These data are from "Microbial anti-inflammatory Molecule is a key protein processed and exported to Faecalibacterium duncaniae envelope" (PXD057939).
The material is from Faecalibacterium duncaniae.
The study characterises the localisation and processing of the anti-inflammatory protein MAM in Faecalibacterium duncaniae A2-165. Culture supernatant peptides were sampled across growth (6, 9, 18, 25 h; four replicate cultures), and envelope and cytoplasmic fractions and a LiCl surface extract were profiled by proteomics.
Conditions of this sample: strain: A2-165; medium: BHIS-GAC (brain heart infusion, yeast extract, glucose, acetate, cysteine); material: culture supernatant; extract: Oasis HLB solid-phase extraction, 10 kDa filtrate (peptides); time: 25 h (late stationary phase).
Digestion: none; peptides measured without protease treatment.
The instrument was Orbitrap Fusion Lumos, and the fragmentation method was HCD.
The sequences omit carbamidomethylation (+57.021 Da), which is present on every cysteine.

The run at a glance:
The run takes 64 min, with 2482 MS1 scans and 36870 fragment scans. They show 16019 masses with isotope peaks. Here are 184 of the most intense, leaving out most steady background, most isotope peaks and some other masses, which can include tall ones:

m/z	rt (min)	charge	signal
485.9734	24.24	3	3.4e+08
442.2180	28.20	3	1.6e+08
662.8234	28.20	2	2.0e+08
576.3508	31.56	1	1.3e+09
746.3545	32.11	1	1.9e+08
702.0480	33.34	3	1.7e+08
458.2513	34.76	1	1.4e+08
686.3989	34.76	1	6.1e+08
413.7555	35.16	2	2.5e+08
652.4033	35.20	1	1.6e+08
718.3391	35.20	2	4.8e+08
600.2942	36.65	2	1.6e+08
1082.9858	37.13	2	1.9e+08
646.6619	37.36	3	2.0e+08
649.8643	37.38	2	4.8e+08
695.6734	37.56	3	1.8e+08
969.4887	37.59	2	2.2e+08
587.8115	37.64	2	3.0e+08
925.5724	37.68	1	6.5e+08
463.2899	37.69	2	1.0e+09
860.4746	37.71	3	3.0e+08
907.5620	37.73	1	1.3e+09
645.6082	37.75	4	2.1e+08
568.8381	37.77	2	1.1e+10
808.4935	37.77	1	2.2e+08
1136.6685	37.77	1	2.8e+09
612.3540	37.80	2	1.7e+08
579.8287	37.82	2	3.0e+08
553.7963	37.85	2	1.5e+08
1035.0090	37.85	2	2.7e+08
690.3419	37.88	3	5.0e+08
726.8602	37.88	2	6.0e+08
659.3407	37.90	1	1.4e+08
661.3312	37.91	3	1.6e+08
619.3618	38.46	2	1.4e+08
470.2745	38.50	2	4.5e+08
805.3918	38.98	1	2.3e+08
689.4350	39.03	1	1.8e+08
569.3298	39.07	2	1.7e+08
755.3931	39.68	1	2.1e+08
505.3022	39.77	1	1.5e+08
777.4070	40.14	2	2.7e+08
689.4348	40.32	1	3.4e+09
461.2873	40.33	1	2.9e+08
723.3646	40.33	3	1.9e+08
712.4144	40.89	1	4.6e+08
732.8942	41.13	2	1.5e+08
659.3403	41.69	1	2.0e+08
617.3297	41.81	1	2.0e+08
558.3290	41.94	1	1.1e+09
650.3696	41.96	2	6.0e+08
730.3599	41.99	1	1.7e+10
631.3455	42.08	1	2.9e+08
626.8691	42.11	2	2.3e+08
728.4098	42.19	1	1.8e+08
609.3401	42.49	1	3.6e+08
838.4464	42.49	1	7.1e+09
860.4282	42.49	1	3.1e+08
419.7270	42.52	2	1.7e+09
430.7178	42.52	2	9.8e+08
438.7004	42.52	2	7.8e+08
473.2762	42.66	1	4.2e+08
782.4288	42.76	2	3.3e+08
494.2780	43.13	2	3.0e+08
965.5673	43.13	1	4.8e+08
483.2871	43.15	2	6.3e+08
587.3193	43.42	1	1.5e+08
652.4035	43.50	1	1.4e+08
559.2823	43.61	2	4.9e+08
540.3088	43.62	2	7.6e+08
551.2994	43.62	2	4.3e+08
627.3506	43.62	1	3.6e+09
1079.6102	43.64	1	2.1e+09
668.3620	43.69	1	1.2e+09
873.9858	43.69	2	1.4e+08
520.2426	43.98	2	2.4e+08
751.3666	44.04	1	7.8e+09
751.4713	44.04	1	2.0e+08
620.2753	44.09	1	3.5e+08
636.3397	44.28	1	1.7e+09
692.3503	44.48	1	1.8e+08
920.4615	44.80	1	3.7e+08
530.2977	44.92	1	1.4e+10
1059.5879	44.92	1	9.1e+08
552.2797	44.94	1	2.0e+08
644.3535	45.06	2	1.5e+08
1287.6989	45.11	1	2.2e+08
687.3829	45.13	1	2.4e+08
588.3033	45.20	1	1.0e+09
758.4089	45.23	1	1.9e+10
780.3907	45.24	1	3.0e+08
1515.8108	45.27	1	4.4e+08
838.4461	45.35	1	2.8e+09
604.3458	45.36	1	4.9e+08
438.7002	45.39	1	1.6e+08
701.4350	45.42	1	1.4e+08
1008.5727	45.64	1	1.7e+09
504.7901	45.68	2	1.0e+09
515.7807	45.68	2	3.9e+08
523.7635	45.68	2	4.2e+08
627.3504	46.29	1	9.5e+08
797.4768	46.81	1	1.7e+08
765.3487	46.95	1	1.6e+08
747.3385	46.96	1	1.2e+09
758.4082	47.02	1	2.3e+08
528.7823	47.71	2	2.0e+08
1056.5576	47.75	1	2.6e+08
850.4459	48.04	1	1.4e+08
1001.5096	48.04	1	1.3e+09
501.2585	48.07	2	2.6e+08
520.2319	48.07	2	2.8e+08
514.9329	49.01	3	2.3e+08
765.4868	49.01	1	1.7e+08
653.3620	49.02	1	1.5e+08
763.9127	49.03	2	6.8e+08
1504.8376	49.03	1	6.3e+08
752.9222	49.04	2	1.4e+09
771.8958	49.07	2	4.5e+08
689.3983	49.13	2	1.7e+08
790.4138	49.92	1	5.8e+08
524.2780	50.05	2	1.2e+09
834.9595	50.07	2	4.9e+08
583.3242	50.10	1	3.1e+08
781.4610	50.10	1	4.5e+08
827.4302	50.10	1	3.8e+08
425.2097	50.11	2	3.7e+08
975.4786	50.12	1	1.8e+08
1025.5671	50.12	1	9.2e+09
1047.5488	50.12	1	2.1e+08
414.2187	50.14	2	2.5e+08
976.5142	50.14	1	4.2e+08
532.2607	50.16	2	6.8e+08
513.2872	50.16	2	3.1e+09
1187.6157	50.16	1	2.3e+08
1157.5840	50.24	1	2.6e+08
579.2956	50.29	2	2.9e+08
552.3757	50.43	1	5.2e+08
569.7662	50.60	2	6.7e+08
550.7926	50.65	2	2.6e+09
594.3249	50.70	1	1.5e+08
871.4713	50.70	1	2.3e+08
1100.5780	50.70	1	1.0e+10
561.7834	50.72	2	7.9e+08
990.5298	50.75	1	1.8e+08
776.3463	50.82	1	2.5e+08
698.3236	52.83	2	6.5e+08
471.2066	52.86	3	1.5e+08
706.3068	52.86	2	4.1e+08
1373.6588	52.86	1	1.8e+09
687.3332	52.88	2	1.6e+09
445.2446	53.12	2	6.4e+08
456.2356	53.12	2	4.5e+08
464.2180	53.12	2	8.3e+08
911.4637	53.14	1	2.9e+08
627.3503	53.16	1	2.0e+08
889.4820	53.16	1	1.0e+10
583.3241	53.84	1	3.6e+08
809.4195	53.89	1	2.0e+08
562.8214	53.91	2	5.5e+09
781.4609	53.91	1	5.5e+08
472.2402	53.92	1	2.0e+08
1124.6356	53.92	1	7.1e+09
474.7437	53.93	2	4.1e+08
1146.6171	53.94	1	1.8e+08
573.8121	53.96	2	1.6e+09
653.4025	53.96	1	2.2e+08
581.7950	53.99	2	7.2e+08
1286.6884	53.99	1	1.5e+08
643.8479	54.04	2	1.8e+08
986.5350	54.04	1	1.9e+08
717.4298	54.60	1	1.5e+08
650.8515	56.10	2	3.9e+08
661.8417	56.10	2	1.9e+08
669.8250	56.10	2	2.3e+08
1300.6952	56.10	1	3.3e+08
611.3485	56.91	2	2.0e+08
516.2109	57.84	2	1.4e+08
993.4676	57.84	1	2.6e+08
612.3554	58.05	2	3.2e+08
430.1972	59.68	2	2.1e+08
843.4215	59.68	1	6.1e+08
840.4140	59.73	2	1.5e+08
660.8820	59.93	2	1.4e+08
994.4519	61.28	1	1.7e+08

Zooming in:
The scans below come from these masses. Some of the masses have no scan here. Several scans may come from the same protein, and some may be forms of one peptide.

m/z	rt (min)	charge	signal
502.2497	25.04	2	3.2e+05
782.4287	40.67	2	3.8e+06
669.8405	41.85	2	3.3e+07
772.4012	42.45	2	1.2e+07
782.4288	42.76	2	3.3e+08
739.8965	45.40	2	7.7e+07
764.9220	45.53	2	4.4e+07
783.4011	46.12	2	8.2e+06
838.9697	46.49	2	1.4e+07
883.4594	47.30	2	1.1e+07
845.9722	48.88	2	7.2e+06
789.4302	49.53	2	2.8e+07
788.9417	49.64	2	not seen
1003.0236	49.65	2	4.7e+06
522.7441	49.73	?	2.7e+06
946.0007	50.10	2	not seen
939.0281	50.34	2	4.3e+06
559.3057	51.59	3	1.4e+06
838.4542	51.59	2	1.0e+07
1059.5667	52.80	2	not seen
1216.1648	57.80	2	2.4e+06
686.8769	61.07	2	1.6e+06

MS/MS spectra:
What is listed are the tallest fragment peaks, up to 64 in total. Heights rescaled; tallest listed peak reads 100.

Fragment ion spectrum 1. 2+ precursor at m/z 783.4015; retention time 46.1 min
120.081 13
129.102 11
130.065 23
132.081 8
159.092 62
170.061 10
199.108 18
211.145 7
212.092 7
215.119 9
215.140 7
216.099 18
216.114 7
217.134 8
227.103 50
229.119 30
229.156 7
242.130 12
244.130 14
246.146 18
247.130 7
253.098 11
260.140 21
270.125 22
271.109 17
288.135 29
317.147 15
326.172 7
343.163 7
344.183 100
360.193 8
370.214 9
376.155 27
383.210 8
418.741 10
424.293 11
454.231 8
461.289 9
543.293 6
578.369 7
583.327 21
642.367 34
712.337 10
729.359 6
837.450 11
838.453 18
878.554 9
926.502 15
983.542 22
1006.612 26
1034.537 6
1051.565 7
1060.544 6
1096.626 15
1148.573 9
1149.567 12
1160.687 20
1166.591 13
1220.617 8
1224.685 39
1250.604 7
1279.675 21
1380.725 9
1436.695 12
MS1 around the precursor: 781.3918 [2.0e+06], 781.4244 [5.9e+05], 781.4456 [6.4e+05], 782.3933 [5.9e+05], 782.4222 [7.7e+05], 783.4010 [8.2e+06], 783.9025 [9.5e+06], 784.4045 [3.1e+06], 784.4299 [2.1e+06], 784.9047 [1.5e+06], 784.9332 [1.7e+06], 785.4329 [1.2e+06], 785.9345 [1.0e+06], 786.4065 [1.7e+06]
Rank 1: WTLDNVKTFNTNI, probability 90%
Source protein: Microbial anti-inflammatory molecule (FAEPRAA2165_01342, C7H4X2)
Interpreted peaks: [(120.081, "imm. F"), (159.092, "imm. W"), (229.119, "y2-NH3"), (246.146, "y2"), (260.140, "a2"), (270.125, "b2-H2O"), (288.135, "b2"), (343.163, "internal-LDN"), (383.210, "b3-H2O"), (712.337, "b6-NH3"), (729.359, "b6"), (837.450, "y7"), (1148.573, "y10-NH3"), (1149.567, "y10-NH3 isotope")]

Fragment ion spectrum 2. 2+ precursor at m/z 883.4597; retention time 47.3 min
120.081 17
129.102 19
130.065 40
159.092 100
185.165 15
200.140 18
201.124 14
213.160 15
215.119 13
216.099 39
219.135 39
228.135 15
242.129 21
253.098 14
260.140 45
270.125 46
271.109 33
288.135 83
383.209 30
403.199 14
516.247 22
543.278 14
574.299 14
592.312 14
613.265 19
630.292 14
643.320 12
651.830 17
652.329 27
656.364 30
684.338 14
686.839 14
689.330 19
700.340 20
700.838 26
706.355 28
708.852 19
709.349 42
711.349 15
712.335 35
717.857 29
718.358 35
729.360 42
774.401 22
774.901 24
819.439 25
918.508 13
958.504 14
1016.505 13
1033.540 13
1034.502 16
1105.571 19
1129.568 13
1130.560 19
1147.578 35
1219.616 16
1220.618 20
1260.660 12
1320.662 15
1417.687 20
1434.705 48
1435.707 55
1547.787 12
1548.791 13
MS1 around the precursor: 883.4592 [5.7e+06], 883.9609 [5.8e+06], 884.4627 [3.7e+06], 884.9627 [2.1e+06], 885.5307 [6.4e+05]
Rank 1: WTLDNVKTFNTNIVT, probability 99%
Source protein: Microbial anti-inflammatory molecule (FAEPRAA2165_01342, C7H4X2)
Interpreted peaks: [(120.081, "imm. F"), (159.092, "imm. W"), (185.165, "internal-IV-CO"), (200.140, "internal-NI-CO"), (201.124, "y2-H2O"), (213.160, "internal-IV"), (216.099, "internal-NT"), (219.135, "y2"), (228.135, "internal-NI"), (260.140, "a2"), (270.125, "b2-H2O"), (288.135, "b2"), (383.209, "b3-H2O"), (516.247, "b4"), (613.265, "b5-NH3"), (630.292, "b5"), (651.830, "b11-H2O^2+"), (652.329, "b11-NH3^2+"), (708.852, "b12-H2O^2+"), (709.349, "b12-NH3^2+"), (711.349, "b6-H2O"), (712.335, "b6-NH3"), (717.857, "b12^2+"), (718.358, "b12^2+ isotope"), (729.360, "b6"), (774.401, "b13^2+"), (774.901, "b13^2+ isotope"), (958.504, "b8"), (1105.571, "b9"), (1219.616, "b10"), (1220.618, "b10 isotope"), (1320.662, "b11"), (1417.687, "b12-NH3"), (1434.705, "b12"), (1435.707, "b12 isotope"), (1547.787, "b13"), (1548.791, "b13 isotope")]

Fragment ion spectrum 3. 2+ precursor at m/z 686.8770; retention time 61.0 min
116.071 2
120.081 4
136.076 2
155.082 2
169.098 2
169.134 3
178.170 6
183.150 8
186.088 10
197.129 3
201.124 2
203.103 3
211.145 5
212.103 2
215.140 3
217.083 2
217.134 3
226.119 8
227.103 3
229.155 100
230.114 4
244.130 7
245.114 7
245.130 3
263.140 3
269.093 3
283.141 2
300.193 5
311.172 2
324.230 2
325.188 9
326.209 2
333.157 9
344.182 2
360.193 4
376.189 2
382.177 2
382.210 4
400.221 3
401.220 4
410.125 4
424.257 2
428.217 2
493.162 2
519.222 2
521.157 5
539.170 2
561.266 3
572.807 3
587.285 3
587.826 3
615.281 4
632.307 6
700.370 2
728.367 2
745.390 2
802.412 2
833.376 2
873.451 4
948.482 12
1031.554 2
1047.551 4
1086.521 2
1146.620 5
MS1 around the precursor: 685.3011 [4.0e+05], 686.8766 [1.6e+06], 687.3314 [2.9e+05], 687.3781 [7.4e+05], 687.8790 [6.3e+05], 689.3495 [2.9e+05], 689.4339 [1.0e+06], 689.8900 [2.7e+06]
Rank 1: ANFIDAIGAVTAPI, probability 99%
Source protein: Microbial anti-inflammatory molecule (FAEPRAA2165_01342, C7H4X2)
Interpreted peaks: [(120.081, "imm. F"), (169.098, "internal-AP"), (186.088, "b2"), (201.124, "internal-VT"), (211.145, "y2-H2O"), (229.155, "y2"), (300.193, "y3"), (333.157, "b3"), (376.189, "internal-FID"), (561.266, "b5"), (615.281, "b6-NH3"), (632.307, "b6"), (728.367, "b7-NH3"), (745.390, "b7"), (802.412, "b8"), (873.451, "b9")]

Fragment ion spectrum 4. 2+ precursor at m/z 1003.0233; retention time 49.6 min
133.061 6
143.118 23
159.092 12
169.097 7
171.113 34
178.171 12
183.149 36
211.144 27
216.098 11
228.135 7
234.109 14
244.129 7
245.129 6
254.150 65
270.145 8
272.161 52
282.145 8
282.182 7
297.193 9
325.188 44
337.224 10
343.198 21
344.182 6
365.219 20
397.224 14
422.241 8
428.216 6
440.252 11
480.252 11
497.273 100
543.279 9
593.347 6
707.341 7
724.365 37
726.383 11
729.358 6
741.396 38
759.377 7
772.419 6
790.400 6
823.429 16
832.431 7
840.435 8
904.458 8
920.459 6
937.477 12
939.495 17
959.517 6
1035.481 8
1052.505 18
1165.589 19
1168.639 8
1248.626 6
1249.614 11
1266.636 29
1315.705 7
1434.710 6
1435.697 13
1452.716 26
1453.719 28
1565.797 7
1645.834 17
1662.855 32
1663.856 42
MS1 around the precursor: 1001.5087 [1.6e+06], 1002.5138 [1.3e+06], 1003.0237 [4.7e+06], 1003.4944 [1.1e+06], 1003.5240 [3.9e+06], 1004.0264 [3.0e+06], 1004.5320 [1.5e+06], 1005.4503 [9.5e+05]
Rank 1: AVTAPIWTLDNVKTFNTN, probability 99%
Source protein: Microbial anti-inflammatory molecule (FAEPRAA2165_01342, C7H4X2)
Interpreted peaks: [(133.061, "y1"), (143.118, "a2"), (159.092, "imm. W"), (169.097, "internal-AP"), (171.113, "b2"), (183.149, "internal-PI-CO"), (211.144, "internal-PI"), (216.098, "y2-H2O"), (234.109, "y2"), (254.150, "b3-H2O"), (270.145, "internal-TAP"), (272.161, "b3"), (282.182, "internal-API"), (325.188, "b4-H2O"), (343.198, "b4"), (397.224, "internal-PIW"), (422.241, "b5-H2O"), (440.252, "b5"), (707.341, "y6-NH3"), (724.365, "y6"), (726.383, "internal-PIWTLD"), (823.429, "y7"), (920.459, "y8-NH3"), (937.477, "y8"), (1035.481, "y9-NH3"), (1052.505, "y9"), (1165.589, "y10"), (1248.626, "y11-H2O"), (1249.614, "y11-NH3"), (1266.636, "y11"), (1434.710, "y12-H2O"), (1435.697, "y12-NH3"), (1452.716, "y12"), (1453.719, "y12 isotope"), (1565.797, "y13"), (1645.834, "y14-NH3"), (1662.855, "y14"), (1663.856, "y14 isotope")]

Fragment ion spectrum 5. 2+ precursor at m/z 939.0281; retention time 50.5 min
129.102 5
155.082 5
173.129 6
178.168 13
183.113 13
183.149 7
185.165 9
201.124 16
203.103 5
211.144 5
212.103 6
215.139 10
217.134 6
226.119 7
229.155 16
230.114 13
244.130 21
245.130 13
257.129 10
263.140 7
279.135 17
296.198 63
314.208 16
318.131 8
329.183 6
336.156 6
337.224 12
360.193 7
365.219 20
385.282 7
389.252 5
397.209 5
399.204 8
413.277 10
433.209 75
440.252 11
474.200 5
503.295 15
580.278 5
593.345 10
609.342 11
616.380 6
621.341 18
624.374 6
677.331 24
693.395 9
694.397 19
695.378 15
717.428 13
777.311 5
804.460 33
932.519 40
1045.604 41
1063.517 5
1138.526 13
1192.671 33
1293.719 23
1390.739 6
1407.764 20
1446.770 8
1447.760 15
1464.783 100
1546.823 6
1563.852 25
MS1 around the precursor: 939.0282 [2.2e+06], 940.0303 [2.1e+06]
Rank 1: VTLVGNTFLQSTINRTI, probability 99%
Source protein: Microbial anti-inflammatory molecule (FAEPRAA2165_01342, C7H4X2)
Interpreted peaks: [(173.129, "a2"), (183.113, "b2-H2O"), (201.124, "b2"), (215.139, "y2-H2O"), (296.198, "b3-H2O"), (314.208, "b3"), (329.183, "internal-LQS"), (385.282, "a4"), (389.252, "y3"), (413.277, "b4"), (503.295, "y4"), (616.380, "y5"), (695.378, "y12-H2O^2+"), (717.428, "y6"), (804.460, "y7"), (932.519, "y8"), (1045.604, "y9"), (1192.671, "y10"), (1293.719, "y11"), (1390.739, "y12-NH3"), (1407.764, "y12"), (1446.770, "y13-H2O"), (1447.760, "y13-NH3"), (1464.783, "y13"), (1546.823, "y14-NH3"), (1563.852, "y14")]

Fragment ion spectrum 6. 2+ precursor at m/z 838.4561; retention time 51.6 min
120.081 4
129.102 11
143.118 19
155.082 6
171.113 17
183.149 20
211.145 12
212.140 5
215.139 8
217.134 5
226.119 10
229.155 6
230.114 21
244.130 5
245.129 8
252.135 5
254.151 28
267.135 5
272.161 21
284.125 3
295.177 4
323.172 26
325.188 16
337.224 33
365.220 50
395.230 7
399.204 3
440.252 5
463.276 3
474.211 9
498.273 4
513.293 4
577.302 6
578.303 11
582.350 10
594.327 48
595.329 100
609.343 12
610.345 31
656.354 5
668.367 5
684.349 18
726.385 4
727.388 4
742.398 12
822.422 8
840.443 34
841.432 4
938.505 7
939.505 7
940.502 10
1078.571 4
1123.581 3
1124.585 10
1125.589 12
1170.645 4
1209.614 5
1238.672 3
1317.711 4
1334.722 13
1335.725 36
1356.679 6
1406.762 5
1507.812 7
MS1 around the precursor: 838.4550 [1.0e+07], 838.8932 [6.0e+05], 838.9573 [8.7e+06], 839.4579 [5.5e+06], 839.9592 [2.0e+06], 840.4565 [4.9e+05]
Against scan 4, the neutral mass is about 329.13 Da lighter. The peaks in common include scan 4's b2, b3 and b5. Shifted by that mass: that scan's y6 to 395.230 (y3 here), y12 to 1123.581 (y9 here).
Rank 1: AVTAPIWTLDNVKTF, probability 90%
Source protein: Microbial anti-inflammatory molecule (FAEPRAA2165_01342, C7H4X2)
Interpreted peaks: [(120.081, "imm. F"), (143.118, "a2"), (171.113, "b2"), (254.151, "b3-H2O"), (267.135, "y2"), (272.161, "b3"), (325.188, "b4-H2O"), (395.230, "y3"), (440.252, "b5"), (1123.581, "y9")]

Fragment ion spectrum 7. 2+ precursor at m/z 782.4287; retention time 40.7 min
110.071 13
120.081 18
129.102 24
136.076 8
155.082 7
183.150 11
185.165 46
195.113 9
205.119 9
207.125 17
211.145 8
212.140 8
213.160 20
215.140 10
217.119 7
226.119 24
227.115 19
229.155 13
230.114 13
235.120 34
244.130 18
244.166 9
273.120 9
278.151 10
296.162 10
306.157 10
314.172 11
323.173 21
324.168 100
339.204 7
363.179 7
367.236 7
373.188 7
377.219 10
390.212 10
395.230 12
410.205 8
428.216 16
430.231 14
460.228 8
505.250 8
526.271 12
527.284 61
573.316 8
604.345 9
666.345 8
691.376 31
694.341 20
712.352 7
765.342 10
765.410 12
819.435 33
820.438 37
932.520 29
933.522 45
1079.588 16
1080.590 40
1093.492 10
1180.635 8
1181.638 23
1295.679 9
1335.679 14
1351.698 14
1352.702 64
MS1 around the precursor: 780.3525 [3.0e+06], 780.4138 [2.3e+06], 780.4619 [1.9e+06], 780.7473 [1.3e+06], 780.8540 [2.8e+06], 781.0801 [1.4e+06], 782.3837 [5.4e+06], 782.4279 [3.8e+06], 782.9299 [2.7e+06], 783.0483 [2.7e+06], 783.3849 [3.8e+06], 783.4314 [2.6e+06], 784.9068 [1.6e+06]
Rank 1: LVGNTFLQSTINRT, probability 99%
Source protein: Microbial anti-inflammatory molecule (FAEPRAA2165_01342, C7H4X2)
Interpreted peaks: [(120.081, "imm. F"), (185.165, "a2"), (213.160, "b2"), (273.120, "internal-GNT"), (373.188, "y3-NH3"), (390.212, "y3"), (430.231, "internal-LQST"), (604.345, "y5"), (691.376, "y6"), (819.435, "y7"), (932.520, "y8"), (1079.588, "y9"), (1180.635, "y10"), (1351.698, "y12")]

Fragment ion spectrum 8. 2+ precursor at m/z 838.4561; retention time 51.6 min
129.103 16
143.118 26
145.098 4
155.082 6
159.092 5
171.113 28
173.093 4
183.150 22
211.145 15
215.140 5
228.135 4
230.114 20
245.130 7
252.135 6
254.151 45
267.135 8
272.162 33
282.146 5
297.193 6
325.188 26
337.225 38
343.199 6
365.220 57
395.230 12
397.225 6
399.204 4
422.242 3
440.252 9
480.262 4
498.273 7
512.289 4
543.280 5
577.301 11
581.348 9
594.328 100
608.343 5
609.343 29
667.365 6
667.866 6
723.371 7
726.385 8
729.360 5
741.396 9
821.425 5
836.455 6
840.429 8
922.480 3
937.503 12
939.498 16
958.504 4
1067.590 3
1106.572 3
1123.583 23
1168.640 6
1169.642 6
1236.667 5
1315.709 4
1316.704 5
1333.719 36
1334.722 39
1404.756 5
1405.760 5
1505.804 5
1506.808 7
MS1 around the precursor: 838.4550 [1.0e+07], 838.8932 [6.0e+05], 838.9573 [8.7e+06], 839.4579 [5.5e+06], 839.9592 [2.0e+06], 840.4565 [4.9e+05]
The same precursor as scan 6 and at about the same time. The peaks in common include scan 6's b2, b3, b5, y2, y3 and y9.
Rank 1: AVTAPIWTLDNVKTF, probability 99%
Source protein: Microbial anti-inflammatory molecule (FAEPRAA2165_01342, C7H4X2)
Interpreted peaks: [(143.118, "a2"), (159.092, "imm. W"), (171.113, "b2"), (254.151, "b3-H2O"), (267.135, "y2"), (272.162, "b3"), (325.188, "b4-H2O"), (343.199, "b4"), (395.230, "y3"), (397.225, "internal-PIW"), (422.242, "b5-H2O"), (440.252, "b5"), (498.273, "internal-PIWT"), (608.343, "y5"), (667.365, "y11^2+"), (667.866, "y11^2+ isotope"), (723.371, "y6"), (726.385, "internal-PIWTLD"), (836.455, "y7"), (937.503, "y8"), (1123.583, "y9"), (1236.667, "y10"), (1315.709, "y11-H2O"), (1316.704, "y11-NH3"), (1333.719, "y11"), (1334.722, "y11 isotope"), (1404.756, "y12"), (1405.760, "y12 isotope"), (1505.804, "y13"), (1506.808, "y13 isotope")]

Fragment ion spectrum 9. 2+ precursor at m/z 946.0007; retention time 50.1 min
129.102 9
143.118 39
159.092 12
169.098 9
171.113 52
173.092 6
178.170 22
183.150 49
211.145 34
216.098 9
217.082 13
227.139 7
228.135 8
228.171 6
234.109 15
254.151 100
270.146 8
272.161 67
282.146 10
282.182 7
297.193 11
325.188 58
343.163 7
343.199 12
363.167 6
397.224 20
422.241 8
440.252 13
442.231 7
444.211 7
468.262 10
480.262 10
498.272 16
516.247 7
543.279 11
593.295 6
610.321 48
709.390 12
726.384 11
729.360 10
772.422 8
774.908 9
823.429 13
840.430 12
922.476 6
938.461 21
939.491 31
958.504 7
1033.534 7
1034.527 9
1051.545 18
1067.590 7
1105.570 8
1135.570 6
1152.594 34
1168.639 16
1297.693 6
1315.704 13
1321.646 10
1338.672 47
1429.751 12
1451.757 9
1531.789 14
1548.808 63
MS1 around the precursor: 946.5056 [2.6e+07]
Relative to scan 4, the neutral mass is about 114.05 Da lighter. Shared peaks include that scan's b2, b3, b4 and b5. Moved by the same mass: that scan's y6 to 610.321 (y5 here), y7 to 709.390 (y6 here), y8 to 823.429 (y7 here), y9 to 938.461 (y8 here), y10 to 1051.545 (y9 here).
Rank 1: AVTAPIWTLDNVKTFNT, probability 99%
Source protein: Microbial anti-inflammatory molecule (FAEPRAA2165_01342, C7H4X2)
Interpreted peaks: [(143.118, "a2"), (159.092, "imm. W"), (169.098, "internal-AP"), (171.113, "b2"), (173.092, "internal-TA"), (183.150, "internal-PI-CO"), (211.145, "internal-PI"), (216.098, "y2-H2O"), (217.082, "y2-NH3"), (228.171, "internal-VK"), (234.109, "y2"), (254.151, "b3-H2O"), (270.146, "internal-TAP"), (272.161, "b3"), (282.182, "internal-API"), (325.188, "b4-H2O"), (343.163, "internal-LDN"), (343.199, "b4"), (363.167, "y3-H2O"), (397.224, "internal-PIW"), (422.241, "b5-H2O"), (440.252, "b5"), (442.231, "internal-LDNV"), (444.211, "internal-TLDN"), (468.262, "internal-APIW"), (498.272, "internal-PIWT"), (516.247, "internal-WTLD"), (593.295, "y5-NH3"), (610.321, "y5"), (709.390, "y6"), (726.384, "y12^2+"), (774.908, "y13^2+"), (823.429, "y7"), (938.461, "y8"), (1033.534, "y9-H2O"), (1034.527, "y9-NH3"), (1051.545, "y9"), (1135.570, "y10-NH3"), (1152.594, "y10"), (1321.646, "y11-NH3"), (1338.672, "y11"), (1451.757, "y12"), (1531.789, "y13-NH3"), (1548.808, "y13")]

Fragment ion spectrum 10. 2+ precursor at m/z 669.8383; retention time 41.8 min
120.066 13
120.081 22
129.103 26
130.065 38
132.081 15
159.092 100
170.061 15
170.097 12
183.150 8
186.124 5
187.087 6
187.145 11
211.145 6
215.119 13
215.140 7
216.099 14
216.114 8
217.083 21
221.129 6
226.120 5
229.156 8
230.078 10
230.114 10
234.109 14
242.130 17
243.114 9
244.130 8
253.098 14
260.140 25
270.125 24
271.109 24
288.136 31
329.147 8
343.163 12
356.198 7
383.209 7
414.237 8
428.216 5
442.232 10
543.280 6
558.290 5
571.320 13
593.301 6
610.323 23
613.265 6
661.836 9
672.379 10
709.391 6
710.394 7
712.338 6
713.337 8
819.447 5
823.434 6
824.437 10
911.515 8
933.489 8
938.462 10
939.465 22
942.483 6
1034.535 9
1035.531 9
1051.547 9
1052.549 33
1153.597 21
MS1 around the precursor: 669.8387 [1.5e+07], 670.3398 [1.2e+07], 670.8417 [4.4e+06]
Compared with scan 9, the neutral mass is about 552.32 Da lighter. Shared peaks include that scan's y2, y5, y6, y7, y8 and y9.
Rank 1: WTLDNVKTFNT, probability 99%
Source protein: Microbial anti-inflammatory molecule (FAEPRAA2165_01342, C7H4X2)
Interpreted peaks: [(120.066, "y1"), (120.081, "imm. F"), (159.092, "imm. W"), (187.145, "internal-TL-CO"), (215.140, "internal-TL"), (216.099, "y2-H2O"), (217.083, "y2-NH3"), (230.078, "internal-DN"), (234.109, "y2"), (260.140, "a2"), (270.125, "b2-H2O"), (288.136, "b2"), (329.147, "internal-DNV"), (343.163, "internal-LDN"), (383.209, "b3-H2O"), (442.232, "internal-LDNV"), (593.301, "y5-NH3"), (610.323, "y5"), (613.265, "b5-NH3"), (709.391, "y6"), (712.338, "b6-NH3"), (823.434, "y7"), (938.462, "y8"), (1051.547, "y9")]

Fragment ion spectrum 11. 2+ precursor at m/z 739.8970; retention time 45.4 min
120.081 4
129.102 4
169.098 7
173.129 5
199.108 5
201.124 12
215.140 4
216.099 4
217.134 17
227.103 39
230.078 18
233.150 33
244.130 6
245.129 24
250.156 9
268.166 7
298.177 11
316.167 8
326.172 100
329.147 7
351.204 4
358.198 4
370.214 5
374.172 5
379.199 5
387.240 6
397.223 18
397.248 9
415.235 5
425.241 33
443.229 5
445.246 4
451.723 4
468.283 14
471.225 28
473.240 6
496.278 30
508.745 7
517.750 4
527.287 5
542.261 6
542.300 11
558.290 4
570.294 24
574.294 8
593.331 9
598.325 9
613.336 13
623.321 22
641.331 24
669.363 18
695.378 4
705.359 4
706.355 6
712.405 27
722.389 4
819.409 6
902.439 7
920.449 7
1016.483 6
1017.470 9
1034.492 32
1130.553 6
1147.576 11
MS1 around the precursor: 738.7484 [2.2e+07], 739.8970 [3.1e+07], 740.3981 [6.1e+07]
Rank 1: DNVKTFNTNIVTL, probability 99%
Source protein: Microbial anti-inflammatory molecule (FAEPRAA2165_01342, C7H4X2)
Interpreted peaks: [(120.081, "imm. F"), (215.140, "y2-H2O"), (230.078, "b2"), (233.150, "y2"), (329.147, "b3"), (443.229, "internal-NTNI"), (451.723, "b8-H2O^2+"), (508.745, "b9-H2O^2+"), (517.750, "b9^2+"), (558.290, "b5"), (574.294, "b10^2+"), (705.359, "b6"), (819.409, "b7"), (902.439, "b8-H2O"), (920.449, "b8"), (1016.483, "b9-H2O"), (1017.470, "b9-NH3"), (1034.492, "b9"), (1130.553, "b10-NH3"), (1147.576, "b10")]

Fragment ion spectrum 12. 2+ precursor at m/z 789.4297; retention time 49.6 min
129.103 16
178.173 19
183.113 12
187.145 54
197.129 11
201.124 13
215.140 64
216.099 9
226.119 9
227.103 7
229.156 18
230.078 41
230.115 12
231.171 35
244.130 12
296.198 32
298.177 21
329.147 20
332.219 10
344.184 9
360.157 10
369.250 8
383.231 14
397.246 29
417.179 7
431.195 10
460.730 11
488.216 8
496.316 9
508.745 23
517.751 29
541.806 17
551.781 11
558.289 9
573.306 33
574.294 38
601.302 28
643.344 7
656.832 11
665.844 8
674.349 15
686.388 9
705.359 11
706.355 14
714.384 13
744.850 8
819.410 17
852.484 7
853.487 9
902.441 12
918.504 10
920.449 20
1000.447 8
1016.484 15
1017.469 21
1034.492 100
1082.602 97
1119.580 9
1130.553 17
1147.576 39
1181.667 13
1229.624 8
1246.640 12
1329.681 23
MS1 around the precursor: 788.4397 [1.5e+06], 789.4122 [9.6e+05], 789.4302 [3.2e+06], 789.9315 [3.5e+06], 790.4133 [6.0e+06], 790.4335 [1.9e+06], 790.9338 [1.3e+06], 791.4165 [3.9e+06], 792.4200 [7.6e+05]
Compared with scan 11, this peptide measures about 99.07 Da heavier. Shared peaks include that scan's b5, b6, b7, b8, b9, b9^2+, b10 and b10^2+. Moved by the same mass: that scan's y2 to 332.219 (y3 here).
Rank 1: DNVKTFNTNIVTLV, probability 99%
Source protein: Microbial anti-inflammatory molecule (FAEPRAA2165_01342, C7H4X2)
Interpreted peaks: [(183.113, "internal-VT-H2O"), (187.145, "internal-TL-CO"), (197.129, "internal-TL-H2O"), (201.124, "internal-VT"), (215.140, "internal-TL"), (216.099, "internal-NT"), (230.078, "b2"), (231.171, "y2"), (329.147, "b3"), (332.219, "y3"), (460.730, "b8^2+"), (508.745, "b9-H2O^2+"), (517.751, "b9^2+"), (558.289, "b5"), (574.294, "b10^2+"), (665.844, "b12-NH3^2+"), (674.349, "b12^2+"), (705.359, "b6"), (819.410, "b7"), (902.441, "b8-H2O"), (920.449, "b8"), (1016.484, "b9-H2O"), (1017.469, "b9-NH3"), (1034.492, "b9"), (1119.580, "a10"), (1130.553, "b10-NH3"), (1147.576, "b10"), (1229.624, "b11-NH3"), (1246.640, "b11"), (1329.681, "b12-H2O")]

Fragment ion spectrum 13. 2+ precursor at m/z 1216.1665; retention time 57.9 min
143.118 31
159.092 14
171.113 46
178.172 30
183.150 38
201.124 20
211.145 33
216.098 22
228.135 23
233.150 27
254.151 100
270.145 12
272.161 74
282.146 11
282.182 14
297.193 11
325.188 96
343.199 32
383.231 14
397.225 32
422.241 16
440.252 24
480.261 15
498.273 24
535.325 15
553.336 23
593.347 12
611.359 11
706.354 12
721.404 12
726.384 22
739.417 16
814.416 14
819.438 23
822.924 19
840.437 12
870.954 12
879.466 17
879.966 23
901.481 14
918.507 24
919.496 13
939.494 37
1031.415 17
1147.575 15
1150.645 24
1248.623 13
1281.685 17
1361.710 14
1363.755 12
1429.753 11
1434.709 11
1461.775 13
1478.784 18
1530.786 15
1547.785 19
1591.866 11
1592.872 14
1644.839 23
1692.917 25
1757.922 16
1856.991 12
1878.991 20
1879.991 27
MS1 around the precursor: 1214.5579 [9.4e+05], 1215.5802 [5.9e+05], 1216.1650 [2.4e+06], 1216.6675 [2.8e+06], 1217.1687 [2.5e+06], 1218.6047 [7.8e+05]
Compared with scan 4, this peptide measures about 426.29 Da heavier. The peaks in common include scan 4's b2, b3, b4 and b5. Shifted by that mass: scan 4's y6 to 1150.645 (y10 here), y8 to 1363.755 (y12 here), y9 to 1478.784 (y13 here), y10 to 1591.866 (y14 here), y11 to 1692.917 (y15 here).
Rank 1: AVTAPIWTLDNVKTFNTNIVTL, probability 99%
Source protein: Microbial anti-inflammatory molecule (FAEPRAA2165_01342, C7H4X2)
Interpreted peaks: [(143.118, "a2"), (159.092, "imm. W"), (171.113, "b2"), (183.150, "internal-PI-CO"), (201.124, "internal-VT"), (211.145, "internal-PI"), (216.098, "internal-NT"), (228.135, "internal-NI"), (233.150, "y2"), (254.151, "b3-H2O"), (270.145, "internal-TAP"), (272.161, "b3"), (282.182, "internal-API"), (325.188, "b4-H2O"), (343.199, "b4"), (383.231, "internal-TAPI"), (397.225, "internal-PIW"), (422.241, "b5-H2O"), (440.252, "b5"), (498.273, "internal-PIWT"), (535.325, "b6-H2O"), (553.336, "b6"), (611.359, "internal-PIWTL"), (721.404, "b7-H2O"), (726.384, "internal-PIWTLD"), (739.417, "b7"), (1150.645, "y10"), (1281.685, "b12"), (1363.755, "y12"), (1461.775, "y13-NH3"), (1478.784, "y13"), (1591.866, "y14"), (1592.872, "y14 isotope"), (1692.917, "y15"), (1878.991, "y16"), (1879.991, "y16 isotope")]

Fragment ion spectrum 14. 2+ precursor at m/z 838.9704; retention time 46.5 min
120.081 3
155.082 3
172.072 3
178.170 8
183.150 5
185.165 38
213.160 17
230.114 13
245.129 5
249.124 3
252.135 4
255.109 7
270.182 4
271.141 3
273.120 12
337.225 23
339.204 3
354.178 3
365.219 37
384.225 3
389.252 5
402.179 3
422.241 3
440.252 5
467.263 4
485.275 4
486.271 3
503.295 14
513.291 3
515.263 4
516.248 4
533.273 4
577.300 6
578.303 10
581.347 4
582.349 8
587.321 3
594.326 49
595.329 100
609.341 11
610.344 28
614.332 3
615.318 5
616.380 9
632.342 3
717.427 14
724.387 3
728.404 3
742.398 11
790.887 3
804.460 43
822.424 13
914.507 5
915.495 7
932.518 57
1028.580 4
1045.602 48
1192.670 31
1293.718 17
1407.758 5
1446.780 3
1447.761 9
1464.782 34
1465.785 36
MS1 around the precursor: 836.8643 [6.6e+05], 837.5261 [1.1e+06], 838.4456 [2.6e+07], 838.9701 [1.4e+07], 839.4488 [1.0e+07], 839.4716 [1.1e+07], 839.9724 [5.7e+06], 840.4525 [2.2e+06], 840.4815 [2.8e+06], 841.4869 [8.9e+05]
Compared with scan 7, this peptide measures about 113.08 Da heavier. Recurring here: that scan's b2. Shifted by that mass: that scan's y3 to 503.295 (y4 here), y5 to 717.427 (y6 here), y6 to 804.460 (y7 here), y7 to 932.518 (y8 here), y8 to 1045.602 (y9 here).
Rank 1: LVGNTFLQSTINRTI, probability 99%
Source protein: Microbial anti-inflammatory molecule (FAEPRAA2165_01342, C7H4X2)
Interpreted peaks: [(120.081, "imm. F"), (172.072, "internal-GN"), (185.165, "a2"), (213.160, "b2"), (249.124, "internal-TF"), (255.109, "internal-GNT-H2O"), (270.182, "b3"), (271.141, "internal-VGN"), (273.120, "internal-GNT"), (384.225, "b4"), (389.252, "y3"), (467.263, "b5-H2O"), (485.275, "b5"), (486.271, "y4-NH3"), (503.295, "y4"), (614.332, "b6-H2O"), (615.318, "b6-NH3"), (616.380, "y5"), (632.342, "b6"), (717.427, "y6"), (724.387, "y13-NH3^2+"), (728.404, "b7-NH3"), (804.460, "y7"), (914.507, "y8-H2O"), (915.495, "y8-NH3"), (932.518, "y8"), (1028.580, "y9-NH3"), (1045.602, "y9"), (1192.670, "y10"), (1293.718, "y11"), (1407.758, "y12"), (1446.780, "y13-H2O"), (1447.761, "y13-NH3"), (1464.782, "y13"), (1465.785, "y13 isotope")]

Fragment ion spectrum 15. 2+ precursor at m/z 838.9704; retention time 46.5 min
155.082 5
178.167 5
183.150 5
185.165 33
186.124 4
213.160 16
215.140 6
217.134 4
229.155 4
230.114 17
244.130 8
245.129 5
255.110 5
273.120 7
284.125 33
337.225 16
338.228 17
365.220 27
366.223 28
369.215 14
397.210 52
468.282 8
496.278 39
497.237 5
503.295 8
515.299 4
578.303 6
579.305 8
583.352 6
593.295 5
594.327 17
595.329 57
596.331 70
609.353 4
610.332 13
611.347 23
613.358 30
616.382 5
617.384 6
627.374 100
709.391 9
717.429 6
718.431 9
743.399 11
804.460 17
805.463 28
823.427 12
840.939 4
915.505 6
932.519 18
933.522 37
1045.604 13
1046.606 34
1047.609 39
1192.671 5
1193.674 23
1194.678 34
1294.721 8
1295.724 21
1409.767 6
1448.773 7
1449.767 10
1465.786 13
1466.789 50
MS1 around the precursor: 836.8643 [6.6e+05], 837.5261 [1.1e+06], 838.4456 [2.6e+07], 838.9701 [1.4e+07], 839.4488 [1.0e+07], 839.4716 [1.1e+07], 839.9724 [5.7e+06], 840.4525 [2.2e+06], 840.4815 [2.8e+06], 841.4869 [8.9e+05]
The same precursor as scan 14 and at about the same time. Shared peaks include scan 14's b2, y4, y5, y6, y7, y8, y9 and y10.
Rank 1: LVGNTFLQSTINRTI, probability 90%
Source protein: Microbial anti-inflammatory molecule (FAEPRAA2165_01342, C7H4X2)
Interpreted peaks: [(185.165, "a2"), (213.160, "b2"), (215.140, "y2-H2O"), (503.295, "y4"), (616.382, "y5"), (717.429, "y6"), (804.460, "y7"), (932.519, "y8"), (1045.604, "y9"), (1192.671, "y10")]

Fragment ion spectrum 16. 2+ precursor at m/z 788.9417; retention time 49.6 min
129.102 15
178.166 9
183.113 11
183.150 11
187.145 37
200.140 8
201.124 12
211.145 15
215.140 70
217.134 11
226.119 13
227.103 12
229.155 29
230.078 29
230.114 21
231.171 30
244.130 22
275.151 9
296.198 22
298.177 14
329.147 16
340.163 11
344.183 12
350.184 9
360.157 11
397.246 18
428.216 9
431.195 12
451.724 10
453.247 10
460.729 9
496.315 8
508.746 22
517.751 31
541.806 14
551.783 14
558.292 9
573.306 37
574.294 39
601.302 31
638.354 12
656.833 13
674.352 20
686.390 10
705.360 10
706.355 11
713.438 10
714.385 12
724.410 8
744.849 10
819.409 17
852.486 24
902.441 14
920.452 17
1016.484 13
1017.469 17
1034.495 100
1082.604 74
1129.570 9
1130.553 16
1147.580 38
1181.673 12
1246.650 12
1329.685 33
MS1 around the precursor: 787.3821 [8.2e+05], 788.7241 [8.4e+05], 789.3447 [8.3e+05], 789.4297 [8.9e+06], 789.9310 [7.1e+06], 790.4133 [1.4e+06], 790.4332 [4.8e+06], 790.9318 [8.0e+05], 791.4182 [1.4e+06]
Compared with scan 12, this peptide measures about 0.98 Da lighter. Shared peaks include scan 12's b8, b8^2+, b9, b9^2+, b10, b10^2+, b11 and b12^2+.
Rank 1: DNVKTFNTNIVTLV-(-0.98), probability 99%
Source protein: Microbial anti-inflammatory molecule (FAEPRAA2165_01342, C7H4X2)
Interpreted peaks: [(230.078, "b2"), (329.147, "b3"), (451.724, "b8-H2O^2+"), (460.729, "b8^2+"), (508.746, "b9-H2O^2+"), (517.751, "b9^2+"), (558.292, "b5"), (574.294, "b10^2+"), (674.352, "b12^2+"), (705.360, "b6"), (819.409, "b7"), (902.441, "b8-H2O"), (920.452, "b8"), (1016.484, "b9-H2O"), (1017.469, "b9-NH3"), (1034.495, "b9"), (1129.570, "b10-H2O"), (1130.553, "b10-NH3"), (1147.580, "b10"), (1246.650, "b11"), (1329.685, "b12-H2O")]

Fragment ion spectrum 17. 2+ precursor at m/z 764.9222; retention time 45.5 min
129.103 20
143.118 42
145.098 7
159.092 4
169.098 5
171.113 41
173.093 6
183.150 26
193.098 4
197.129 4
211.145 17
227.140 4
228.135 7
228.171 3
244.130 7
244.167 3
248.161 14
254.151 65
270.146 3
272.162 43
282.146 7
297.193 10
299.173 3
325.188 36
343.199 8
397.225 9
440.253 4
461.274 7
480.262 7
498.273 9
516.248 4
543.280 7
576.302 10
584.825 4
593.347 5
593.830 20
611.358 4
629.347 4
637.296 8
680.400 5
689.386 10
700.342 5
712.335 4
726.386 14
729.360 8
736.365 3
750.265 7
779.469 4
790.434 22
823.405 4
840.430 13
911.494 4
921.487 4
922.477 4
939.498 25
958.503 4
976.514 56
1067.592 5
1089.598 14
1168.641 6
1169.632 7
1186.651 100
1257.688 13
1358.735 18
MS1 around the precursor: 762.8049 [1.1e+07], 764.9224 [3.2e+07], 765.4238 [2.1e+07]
Compared with scan 6, this peptide measures about 147.07 Da lighter. The peaks in common include that scan's b2, b3 and b5. Moved by the same mass: scan 6's y3 to 248.161 (y2 here), y9 to 976.514 (y8 here).
Rank 1: AVTAPIWTLDNVKT, probability 99%
Source protein: Microbial anti-inflammatory molecule (FAEPRAA2165_01342, C7H4X2)
Interpreted peaks: [(143.118, "a2"), (145.098, "internal-TA-CO"), (159.092, "imm. W"), (169.098, "internal-AP"), (171.113, "b2"), (173.093, "internal-TA"), (183.150, "internal-PI-CO"), (211.145, "internal-PI"), (228.171, "internal-VK"), (244.167, "a3"), (248.161, "y2"), (254.151, "b3-H2O"), (270.146, "internal-TAP"), (272.162, "b3"), (325.188, "b4-H2O"), (343.199, "b4"), (397.225, "internal-PIW"), (440.253, "b5"), (461.274, "y4"), (498.273, "internal-PIWT"), (516.248, "internal-WTLD"), (576.302, "y5"), (584.825, "y10-H2O^2+"), (593.830, "y10^2+"), (611.358, "internal-PIWTL"), (629.347, "y11^2+"), (689.386, "y6"), (726.386, "internal-PIWTLD"), (790.434, "y7"), (958.503, "y8-H2O"), (976.514, "y8"), (1089.598, "y9"), (1168.641, "y10-H2O"), (1169.632, "y10-NH3"), (1186.651, "y10"), (1257.688, "y11"), (1358.735, "y12")]

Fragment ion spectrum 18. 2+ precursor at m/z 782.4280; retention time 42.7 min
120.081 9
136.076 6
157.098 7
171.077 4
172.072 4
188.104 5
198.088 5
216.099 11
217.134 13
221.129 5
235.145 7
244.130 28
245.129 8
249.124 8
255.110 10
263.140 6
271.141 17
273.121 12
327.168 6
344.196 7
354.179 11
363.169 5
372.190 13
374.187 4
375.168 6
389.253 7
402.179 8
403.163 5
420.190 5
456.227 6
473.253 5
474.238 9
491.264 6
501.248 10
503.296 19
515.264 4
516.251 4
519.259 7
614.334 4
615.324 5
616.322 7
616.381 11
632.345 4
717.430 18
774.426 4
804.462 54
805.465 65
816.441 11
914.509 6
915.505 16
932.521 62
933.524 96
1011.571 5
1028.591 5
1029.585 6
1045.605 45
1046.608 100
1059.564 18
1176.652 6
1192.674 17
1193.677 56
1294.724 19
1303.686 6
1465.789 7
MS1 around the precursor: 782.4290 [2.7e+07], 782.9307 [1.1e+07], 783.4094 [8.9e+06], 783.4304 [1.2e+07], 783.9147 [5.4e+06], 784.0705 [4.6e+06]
Compared with scan 14, this peptide measures about 113.08 Da lighter. The peaks in common include scan 14's y3, y4, y5, y6, y7, y8, y9 and y10. Moved by the same mass: scan 14's b3 to 157.098 (b2 here), b4 to 271.141 (b3 here), b5 to 372.190 (b4 here), b6 to 519.259 (b5 here).
Rank 1: VGNTFLQSTINRTI, probability 99%
Source protein: Microbial anti-inflammatory molecule (FAEPRAA2165_01342, C7H4X2)
Interpreted peaks: [(120.081, "imm. F"), (157.098, "b2"), (255.110, "internal-GNT-H2O"), (271.141, "b3"), (273.121, "internal-GNT"), (344.196, "a4"), (354.179, "b4-H2O"), (363.169, "internal-NTF"), (372.190, "b4"), (389.253, "y3"), (420.190, "internal-GNTF"), (491.264, "a5"), (501.248, "b5-H2O"), (503.296, "y4"), (519.259, "b5"), (614.334, "b6-H2O"), (616.381, "y5"), (632.345, "b6"), (717.430, "y6"), (804.462, "y7"), (914.509, "y8-H2O"), (932.521, "y8"), (1045.605, "y9"), (1192.674, "y10")]

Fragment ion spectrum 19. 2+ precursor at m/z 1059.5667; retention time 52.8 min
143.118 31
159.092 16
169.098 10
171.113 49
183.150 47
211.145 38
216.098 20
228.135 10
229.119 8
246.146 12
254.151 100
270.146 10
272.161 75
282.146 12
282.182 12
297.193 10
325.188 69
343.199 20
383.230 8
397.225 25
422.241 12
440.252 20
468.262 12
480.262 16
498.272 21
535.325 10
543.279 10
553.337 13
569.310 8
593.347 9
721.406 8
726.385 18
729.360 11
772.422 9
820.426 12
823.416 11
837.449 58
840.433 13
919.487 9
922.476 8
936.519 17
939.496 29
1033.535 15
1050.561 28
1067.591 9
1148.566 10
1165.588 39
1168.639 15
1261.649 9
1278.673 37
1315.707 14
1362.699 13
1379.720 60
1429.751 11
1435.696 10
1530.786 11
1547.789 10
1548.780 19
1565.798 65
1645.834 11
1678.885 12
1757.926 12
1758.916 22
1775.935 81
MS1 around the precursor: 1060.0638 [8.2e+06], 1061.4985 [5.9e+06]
Against scan 4, this peptide measures about 113.09 Da heavier. Recurring here: that scan's b2, b3, b4 and b5. Shifted by that mass: that scan's y1 to 246.146 (y2 here), y6 to 837.449 (y7 here), y7 to 936.519 (y8 here), y8 to 1050.561 (y9 here), y9 to 1165.588 (y10 here).
Rank 1: AVTAPIWTLDNVKTFNTNI, probability 99%
Source protein: Microbial anti-inflammatory molecule (FAEPRAA2165_01342, C7H4X2)
Interpreted peaks: [(143.118, "a2"), (159.092, "imm. W"), (169.098, "internal-AP"), (171.113, "b2"), (183.150, "internal-PI-CO"), (211.145, "internal-PI"), (216.098, "internal-NT"), (228.135, "y2-H2O"), (229.119, "y2-NH3"), (246.146, "y2"), (254.151, "b3-H2O"), (270.146, "internal-TAP"), (272.161, "b3"), (282.182, "internal-API"), (325.188, "b4-H2O"), (343.199, "b4"), (383.230, "internal-TAPI"), (397.225, "internal-PIW"), (422.241, "b5-H2O"), (440.252, "b5"), (468.262, "internal-APIW"), (498.272, "internal-PIWT"), (535.325, "b6-H2O"), (553.337, "b6"), (721.406, "b7-H2O"), (726.385, "internal-PIWTLD"), (820.426, "y7-NH3"), (837.449, "y7"), (919.487, "y8-NH3"), (936.519, "y8"), (1033.535, "y9-NH3"), (1050.561, "y9"), (1148.566, "y10-NH3"), (1165.588, "y10"), (1261.649, "y11-NH3"), (1278.673, "y11"), (1362.699, "y12-NH3"), (1379.720, "y12"), (1547.789, "y13-H2O"), (1548.780, "y13-NH3"), (1565.798, "y13"), (1678.885, "y14"), (1757.926, "y15-H2O"), (1758.916, "y15-NH3"), (1775.935, "y15")]

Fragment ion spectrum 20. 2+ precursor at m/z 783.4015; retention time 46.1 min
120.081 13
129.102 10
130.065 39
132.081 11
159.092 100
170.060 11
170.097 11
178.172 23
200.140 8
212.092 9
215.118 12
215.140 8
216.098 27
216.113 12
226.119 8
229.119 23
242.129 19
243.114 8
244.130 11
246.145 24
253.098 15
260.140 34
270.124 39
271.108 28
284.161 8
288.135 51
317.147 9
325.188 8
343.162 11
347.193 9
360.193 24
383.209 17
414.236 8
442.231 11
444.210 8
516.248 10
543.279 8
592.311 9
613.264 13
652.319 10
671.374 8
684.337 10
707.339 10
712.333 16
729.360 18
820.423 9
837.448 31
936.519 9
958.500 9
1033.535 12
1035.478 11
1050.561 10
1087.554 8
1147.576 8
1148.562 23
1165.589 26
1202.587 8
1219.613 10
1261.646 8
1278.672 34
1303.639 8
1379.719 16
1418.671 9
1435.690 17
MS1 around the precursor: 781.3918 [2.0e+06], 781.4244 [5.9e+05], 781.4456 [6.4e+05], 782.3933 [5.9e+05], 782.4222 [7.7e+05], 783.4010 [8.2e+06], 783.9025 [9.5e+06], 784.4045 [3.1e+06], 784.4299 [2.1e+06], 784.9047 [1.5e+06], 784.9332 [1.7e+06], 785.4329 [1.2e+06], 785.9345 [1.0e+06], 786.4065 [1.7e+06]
The same precursor as scan 1 and at about the same time. Recurring here: scan 1's b2, b6, y2 and y7.
Rank 1: WTLDNVKTFNTNI, probability 99%
Source protein: Microbial anti-inflammatory molecule (FAEPRAA2165_01342, C7H4X2)
Interpreted peaks: [(120.081, "imm. F"), (159.092, "imm. W"), (215.140, "internal-TL"), (216.098, "internal-NT"), (229.119, "y2-NH3"), (246.145, "y2"), (260.140, "a2"), (270.124, "b2-H2O"), (288.135, "b2"), (343.162, "internal-LDN"), (347.193, "y3"), (383.209, "b3-H2O"), (442.231, "internal-LDNV"), (444.210, "y4-NH3"), (516.248, "b4"), (613.264, "b5-NH3"), (652.319, "b11-NH3^2+"), (712.333, "b6-NH3"), (729.360, "b6"), (820.423, "y7-NH3"), (837.448, "y7"), (936.519, "y8"), (958.500, "b8"), (1033.535, "y9-NH3"), (1050.561, "y9"), (1087.554, "b9-H2O"), (1147.576, "y10-H2O"), (1148.562, "y10-NH3"), (1165.589, "y10"), (1202.587, "b10-NH3"), (1219.613, "b10"), (1261.646, "y11-NH3"), (1278.672, "y11"), (1303.639, "b11-NH3"), (1379.719, "y12")]

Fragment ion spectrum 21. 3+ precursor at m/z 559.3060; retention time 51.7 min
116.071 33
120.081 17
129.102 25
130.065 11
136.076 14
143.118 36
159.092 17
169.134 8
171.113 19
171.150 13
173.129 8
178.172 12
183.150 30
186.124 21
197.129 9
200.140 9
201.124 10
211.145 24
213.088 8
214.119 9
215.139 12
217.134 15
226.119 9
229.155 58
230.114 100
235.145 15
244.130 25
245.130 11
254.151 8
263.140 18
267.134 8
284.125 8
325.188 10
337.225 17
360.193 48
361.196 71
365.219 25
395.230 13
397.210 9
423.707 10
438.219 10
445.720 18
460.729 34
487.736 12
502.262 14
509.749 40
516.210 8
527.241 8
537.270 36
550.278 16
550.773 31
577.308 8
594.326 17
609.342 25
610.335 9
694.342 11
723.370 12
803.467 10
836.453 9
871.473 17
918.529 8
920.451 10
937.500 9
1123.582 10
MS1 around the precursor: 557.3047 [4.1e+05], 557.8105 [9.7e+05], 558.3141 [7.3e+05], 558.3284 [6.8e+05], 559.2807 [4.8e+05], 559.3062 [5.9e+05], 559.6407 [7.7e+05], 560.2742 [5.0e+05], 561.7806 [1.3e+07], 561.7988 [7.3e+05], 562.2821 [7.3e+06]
The same neutral mass as scan 6, in a different charge state and at about the same time. Shared peaks include that scan's b2, y2, y3 and y9.
Rank 1: AVTAPIWTLDNVKTF, probability 90%
Source protein: Microbial anti-inflammatory molecule (FAEPRAA2165_01342, C7H4X2)
Interpreted peaks: [(120.081, "imm. F"), (143.118, "a2"), (159.092, "imm. W"), (171.113, "b2"), (254.151, "b3-H2O"), (267.134, "y2"), (325.188, "b4-H2O"), (395.230, "y3"), (723.370, "y6"), (836.453, "y7"), (937.500, "y8"), (1123.582, "y9")]

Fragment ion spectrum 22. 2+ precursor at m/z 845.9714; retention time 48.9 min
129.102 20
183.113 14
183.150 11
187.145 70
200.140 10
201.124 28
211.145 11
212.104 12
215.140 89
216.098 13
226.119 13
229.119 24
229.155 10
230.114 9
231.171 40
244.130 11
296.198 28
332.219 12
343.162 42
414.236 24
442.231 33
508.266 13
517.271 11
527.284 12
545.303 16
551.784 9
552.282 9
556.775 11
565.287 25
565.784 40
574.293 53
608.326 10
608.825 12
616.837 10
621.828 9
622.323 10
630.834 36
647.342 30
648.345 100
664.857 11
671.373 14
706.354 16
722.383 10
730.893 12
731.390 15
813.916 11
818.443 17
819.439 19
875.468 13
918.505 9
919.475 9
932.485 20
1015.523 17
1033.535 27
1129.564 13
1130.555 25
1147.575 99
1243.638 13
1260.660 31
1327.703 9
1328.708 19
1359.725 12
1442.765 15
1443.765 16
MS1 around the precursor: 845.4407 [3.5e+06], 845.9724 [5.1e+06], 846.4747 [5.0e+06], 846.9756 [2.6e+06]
Compared with scan 12, this peptide measures about 113.08 Da heavier. Shared peaks include scan 12's y2 and y3. Moved by the same mass: scan 12's b2 to 343.162 (b3 here), b3 to 442.231 (b4 here), b5 to 671.373 (b6 here), b6 to 818.443 (b7 here), b7 to 932.485 (b8 here).
Rank 1: LDNVKTFNTNIVTLV, probability 99%
Source protein: Microbial anti-inflammatory molecule (FAEPRAA2165_01342, C7H4X2)
Interpreted peaks: [(187.145, "internal-TL-CO"), (201.124, "a2"), (215.140, "internal-TL"), (216.098, "internal-NT"), (229.119, "b2"), (231.171, "y2"), (332.219, "y3"), (343.162, "b3"), (414.236, "a4"), (442.231, "b4"), (508.266, "b9-H2O^2+"), (517.271, "b9^2+"), (565.287, "b10-H2O^2+"), (565.784, "b10-NH3^2+"), (574.293, "b10^2+"), (621.828, "b11-H2O^2+"), (622.323, "b11-NH3^2+"), (630.834, "b11^2+"), (671.373, "b6"), (722.383, "b13-NH3^2+"), (730.893, "b13^2+"), (731.390, "b13^2+ isotope"), (818.443, "b7"), (932.485, "b8"), (1015.523, "b9-H2O"), (1033.535, "b9"), (1129.564, "b10-H2O"), (1130.555, "b10-NH3"), (1147.575, "b10"), (1243.638, "b11-NH3"), (1260.660, "b11"), (1359.725, "b12"), (1442.765, "b13-H2O"), (1443.765, "b13-H2O isotope")]

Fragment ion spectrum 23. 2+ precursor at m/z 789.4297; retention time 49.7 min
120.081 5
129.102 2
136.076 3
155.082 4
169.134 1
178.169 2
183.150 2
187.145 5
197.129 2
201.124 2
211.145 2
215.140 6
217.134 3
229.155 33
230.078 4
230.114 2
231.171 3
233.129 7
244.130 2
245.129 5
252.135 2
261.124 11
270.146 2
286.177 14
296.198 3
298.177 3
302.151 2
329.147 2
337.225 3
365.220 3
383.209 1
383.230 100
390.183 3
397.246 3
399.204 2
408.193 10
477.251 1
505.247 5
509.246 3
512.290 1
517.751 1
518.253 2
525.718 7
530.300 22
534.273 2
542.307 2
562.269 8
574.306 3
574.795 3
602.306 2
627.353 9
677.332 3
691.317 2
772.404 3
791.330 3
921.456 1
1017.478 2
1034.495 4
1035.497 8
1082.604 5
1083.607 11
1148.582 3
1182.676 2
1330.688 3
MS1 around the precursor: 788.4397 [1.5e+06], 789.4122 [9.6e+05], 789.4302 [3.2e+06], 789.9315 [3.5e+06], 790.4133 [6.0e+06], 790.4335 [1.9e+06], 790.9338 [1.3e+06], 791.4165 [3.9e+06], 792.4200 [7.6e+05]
The same precursor as scan 12 and at about the same time. Shared peaks include that scan's b2, b3, b9, b9^2+ and y2.
Rank 1: DNVKTFNTNIVTLV, probability 90%
Source protein: Microbial anti-inflammatory molecule (FAEPRAA2165_01342, C7H4X2)
Interpreted peaks: [(120.081, "imm. F"), (230.078, "b2"), (231.171, "y2"), (329.147, "b3"), (517.751, "b9^2+"), (1034.495, "b9")]

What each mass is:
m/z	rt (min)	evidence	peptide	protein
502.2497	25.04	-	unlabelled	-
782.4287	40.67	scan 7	LVGNTFLQSTINRT	FAEPRAA2165_01342
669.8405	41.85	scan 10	WTLDNVKTFNT	FAEPRAA2165_01342
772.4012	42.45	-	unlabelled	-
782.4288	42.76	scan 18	VGNTFLQSTINRTI	FAEPRAA2165_01342
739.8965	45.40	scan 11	DNVKTFNTNIVTL	FAEPRAA2165_01342
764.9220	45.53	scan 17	AVTAPIWTLDNVKT	FAEPRAA2165_01342
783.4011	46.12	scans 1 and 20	WTLDNVKTFNTNI	FAEPRAA2165_01342
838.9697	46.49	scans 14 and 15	LVGNTFLQSTINRTI	FAEPRAA2165_01342
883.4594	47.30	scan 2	WTLDNVKTFNTNIVT	FAEPRAA2165_01342
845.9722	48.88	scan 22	LDNVKTFNTNIVTLV	FAEPRAA2165_01342
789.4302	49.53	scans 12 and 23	DNVKTFNTNIVTLV	FAEPRAA2165_01342
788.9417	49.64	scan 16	DNVKTFNTNIVTLV-(-0.98)	FAEPRAA2165_01342
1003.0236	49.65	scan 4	AVTAPIWTLDNVKTFNTN	FAEPRAA2165_01342
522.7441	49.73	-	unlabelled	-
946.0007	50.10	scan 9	AVTAPIWTLDNVKTFNT	FAEPRAA2165_01342
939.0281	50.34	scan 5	VTLVGNTFLQSTINRTI	FAEPRAA2165_01342
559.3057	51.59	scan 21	AVTAPIWTLDNVKTF	FAEPRAA2165_01342
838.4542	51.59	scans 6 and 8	AVTAPIWTLDNVKTF	FAEPRAA2165_01342
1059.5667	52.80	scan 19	AVTAPIWTLDNVKTFNTNI	FAEPRAA2165_01342
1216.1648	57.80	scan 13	AVTAPIWTLDNVKTFNTNIVTL	FAEPRAA2165_01342
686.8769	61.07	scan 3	ANFIDAIGAVTAPI	FAEPRAA2165_01342

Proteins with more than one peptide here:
- Scans 1, 2, 3, 4, 5, 6, 7, 8, 9, 10, 11, 12, 13, 14, 15, 16, 17, 18, 19, 20, 21, 22 and 23: 17 peptides of Microbial anti-inflammatory molecule (FAEPRAA2165_01342, C7H4X2). These scans cover residues 22-65 of its 135 residues.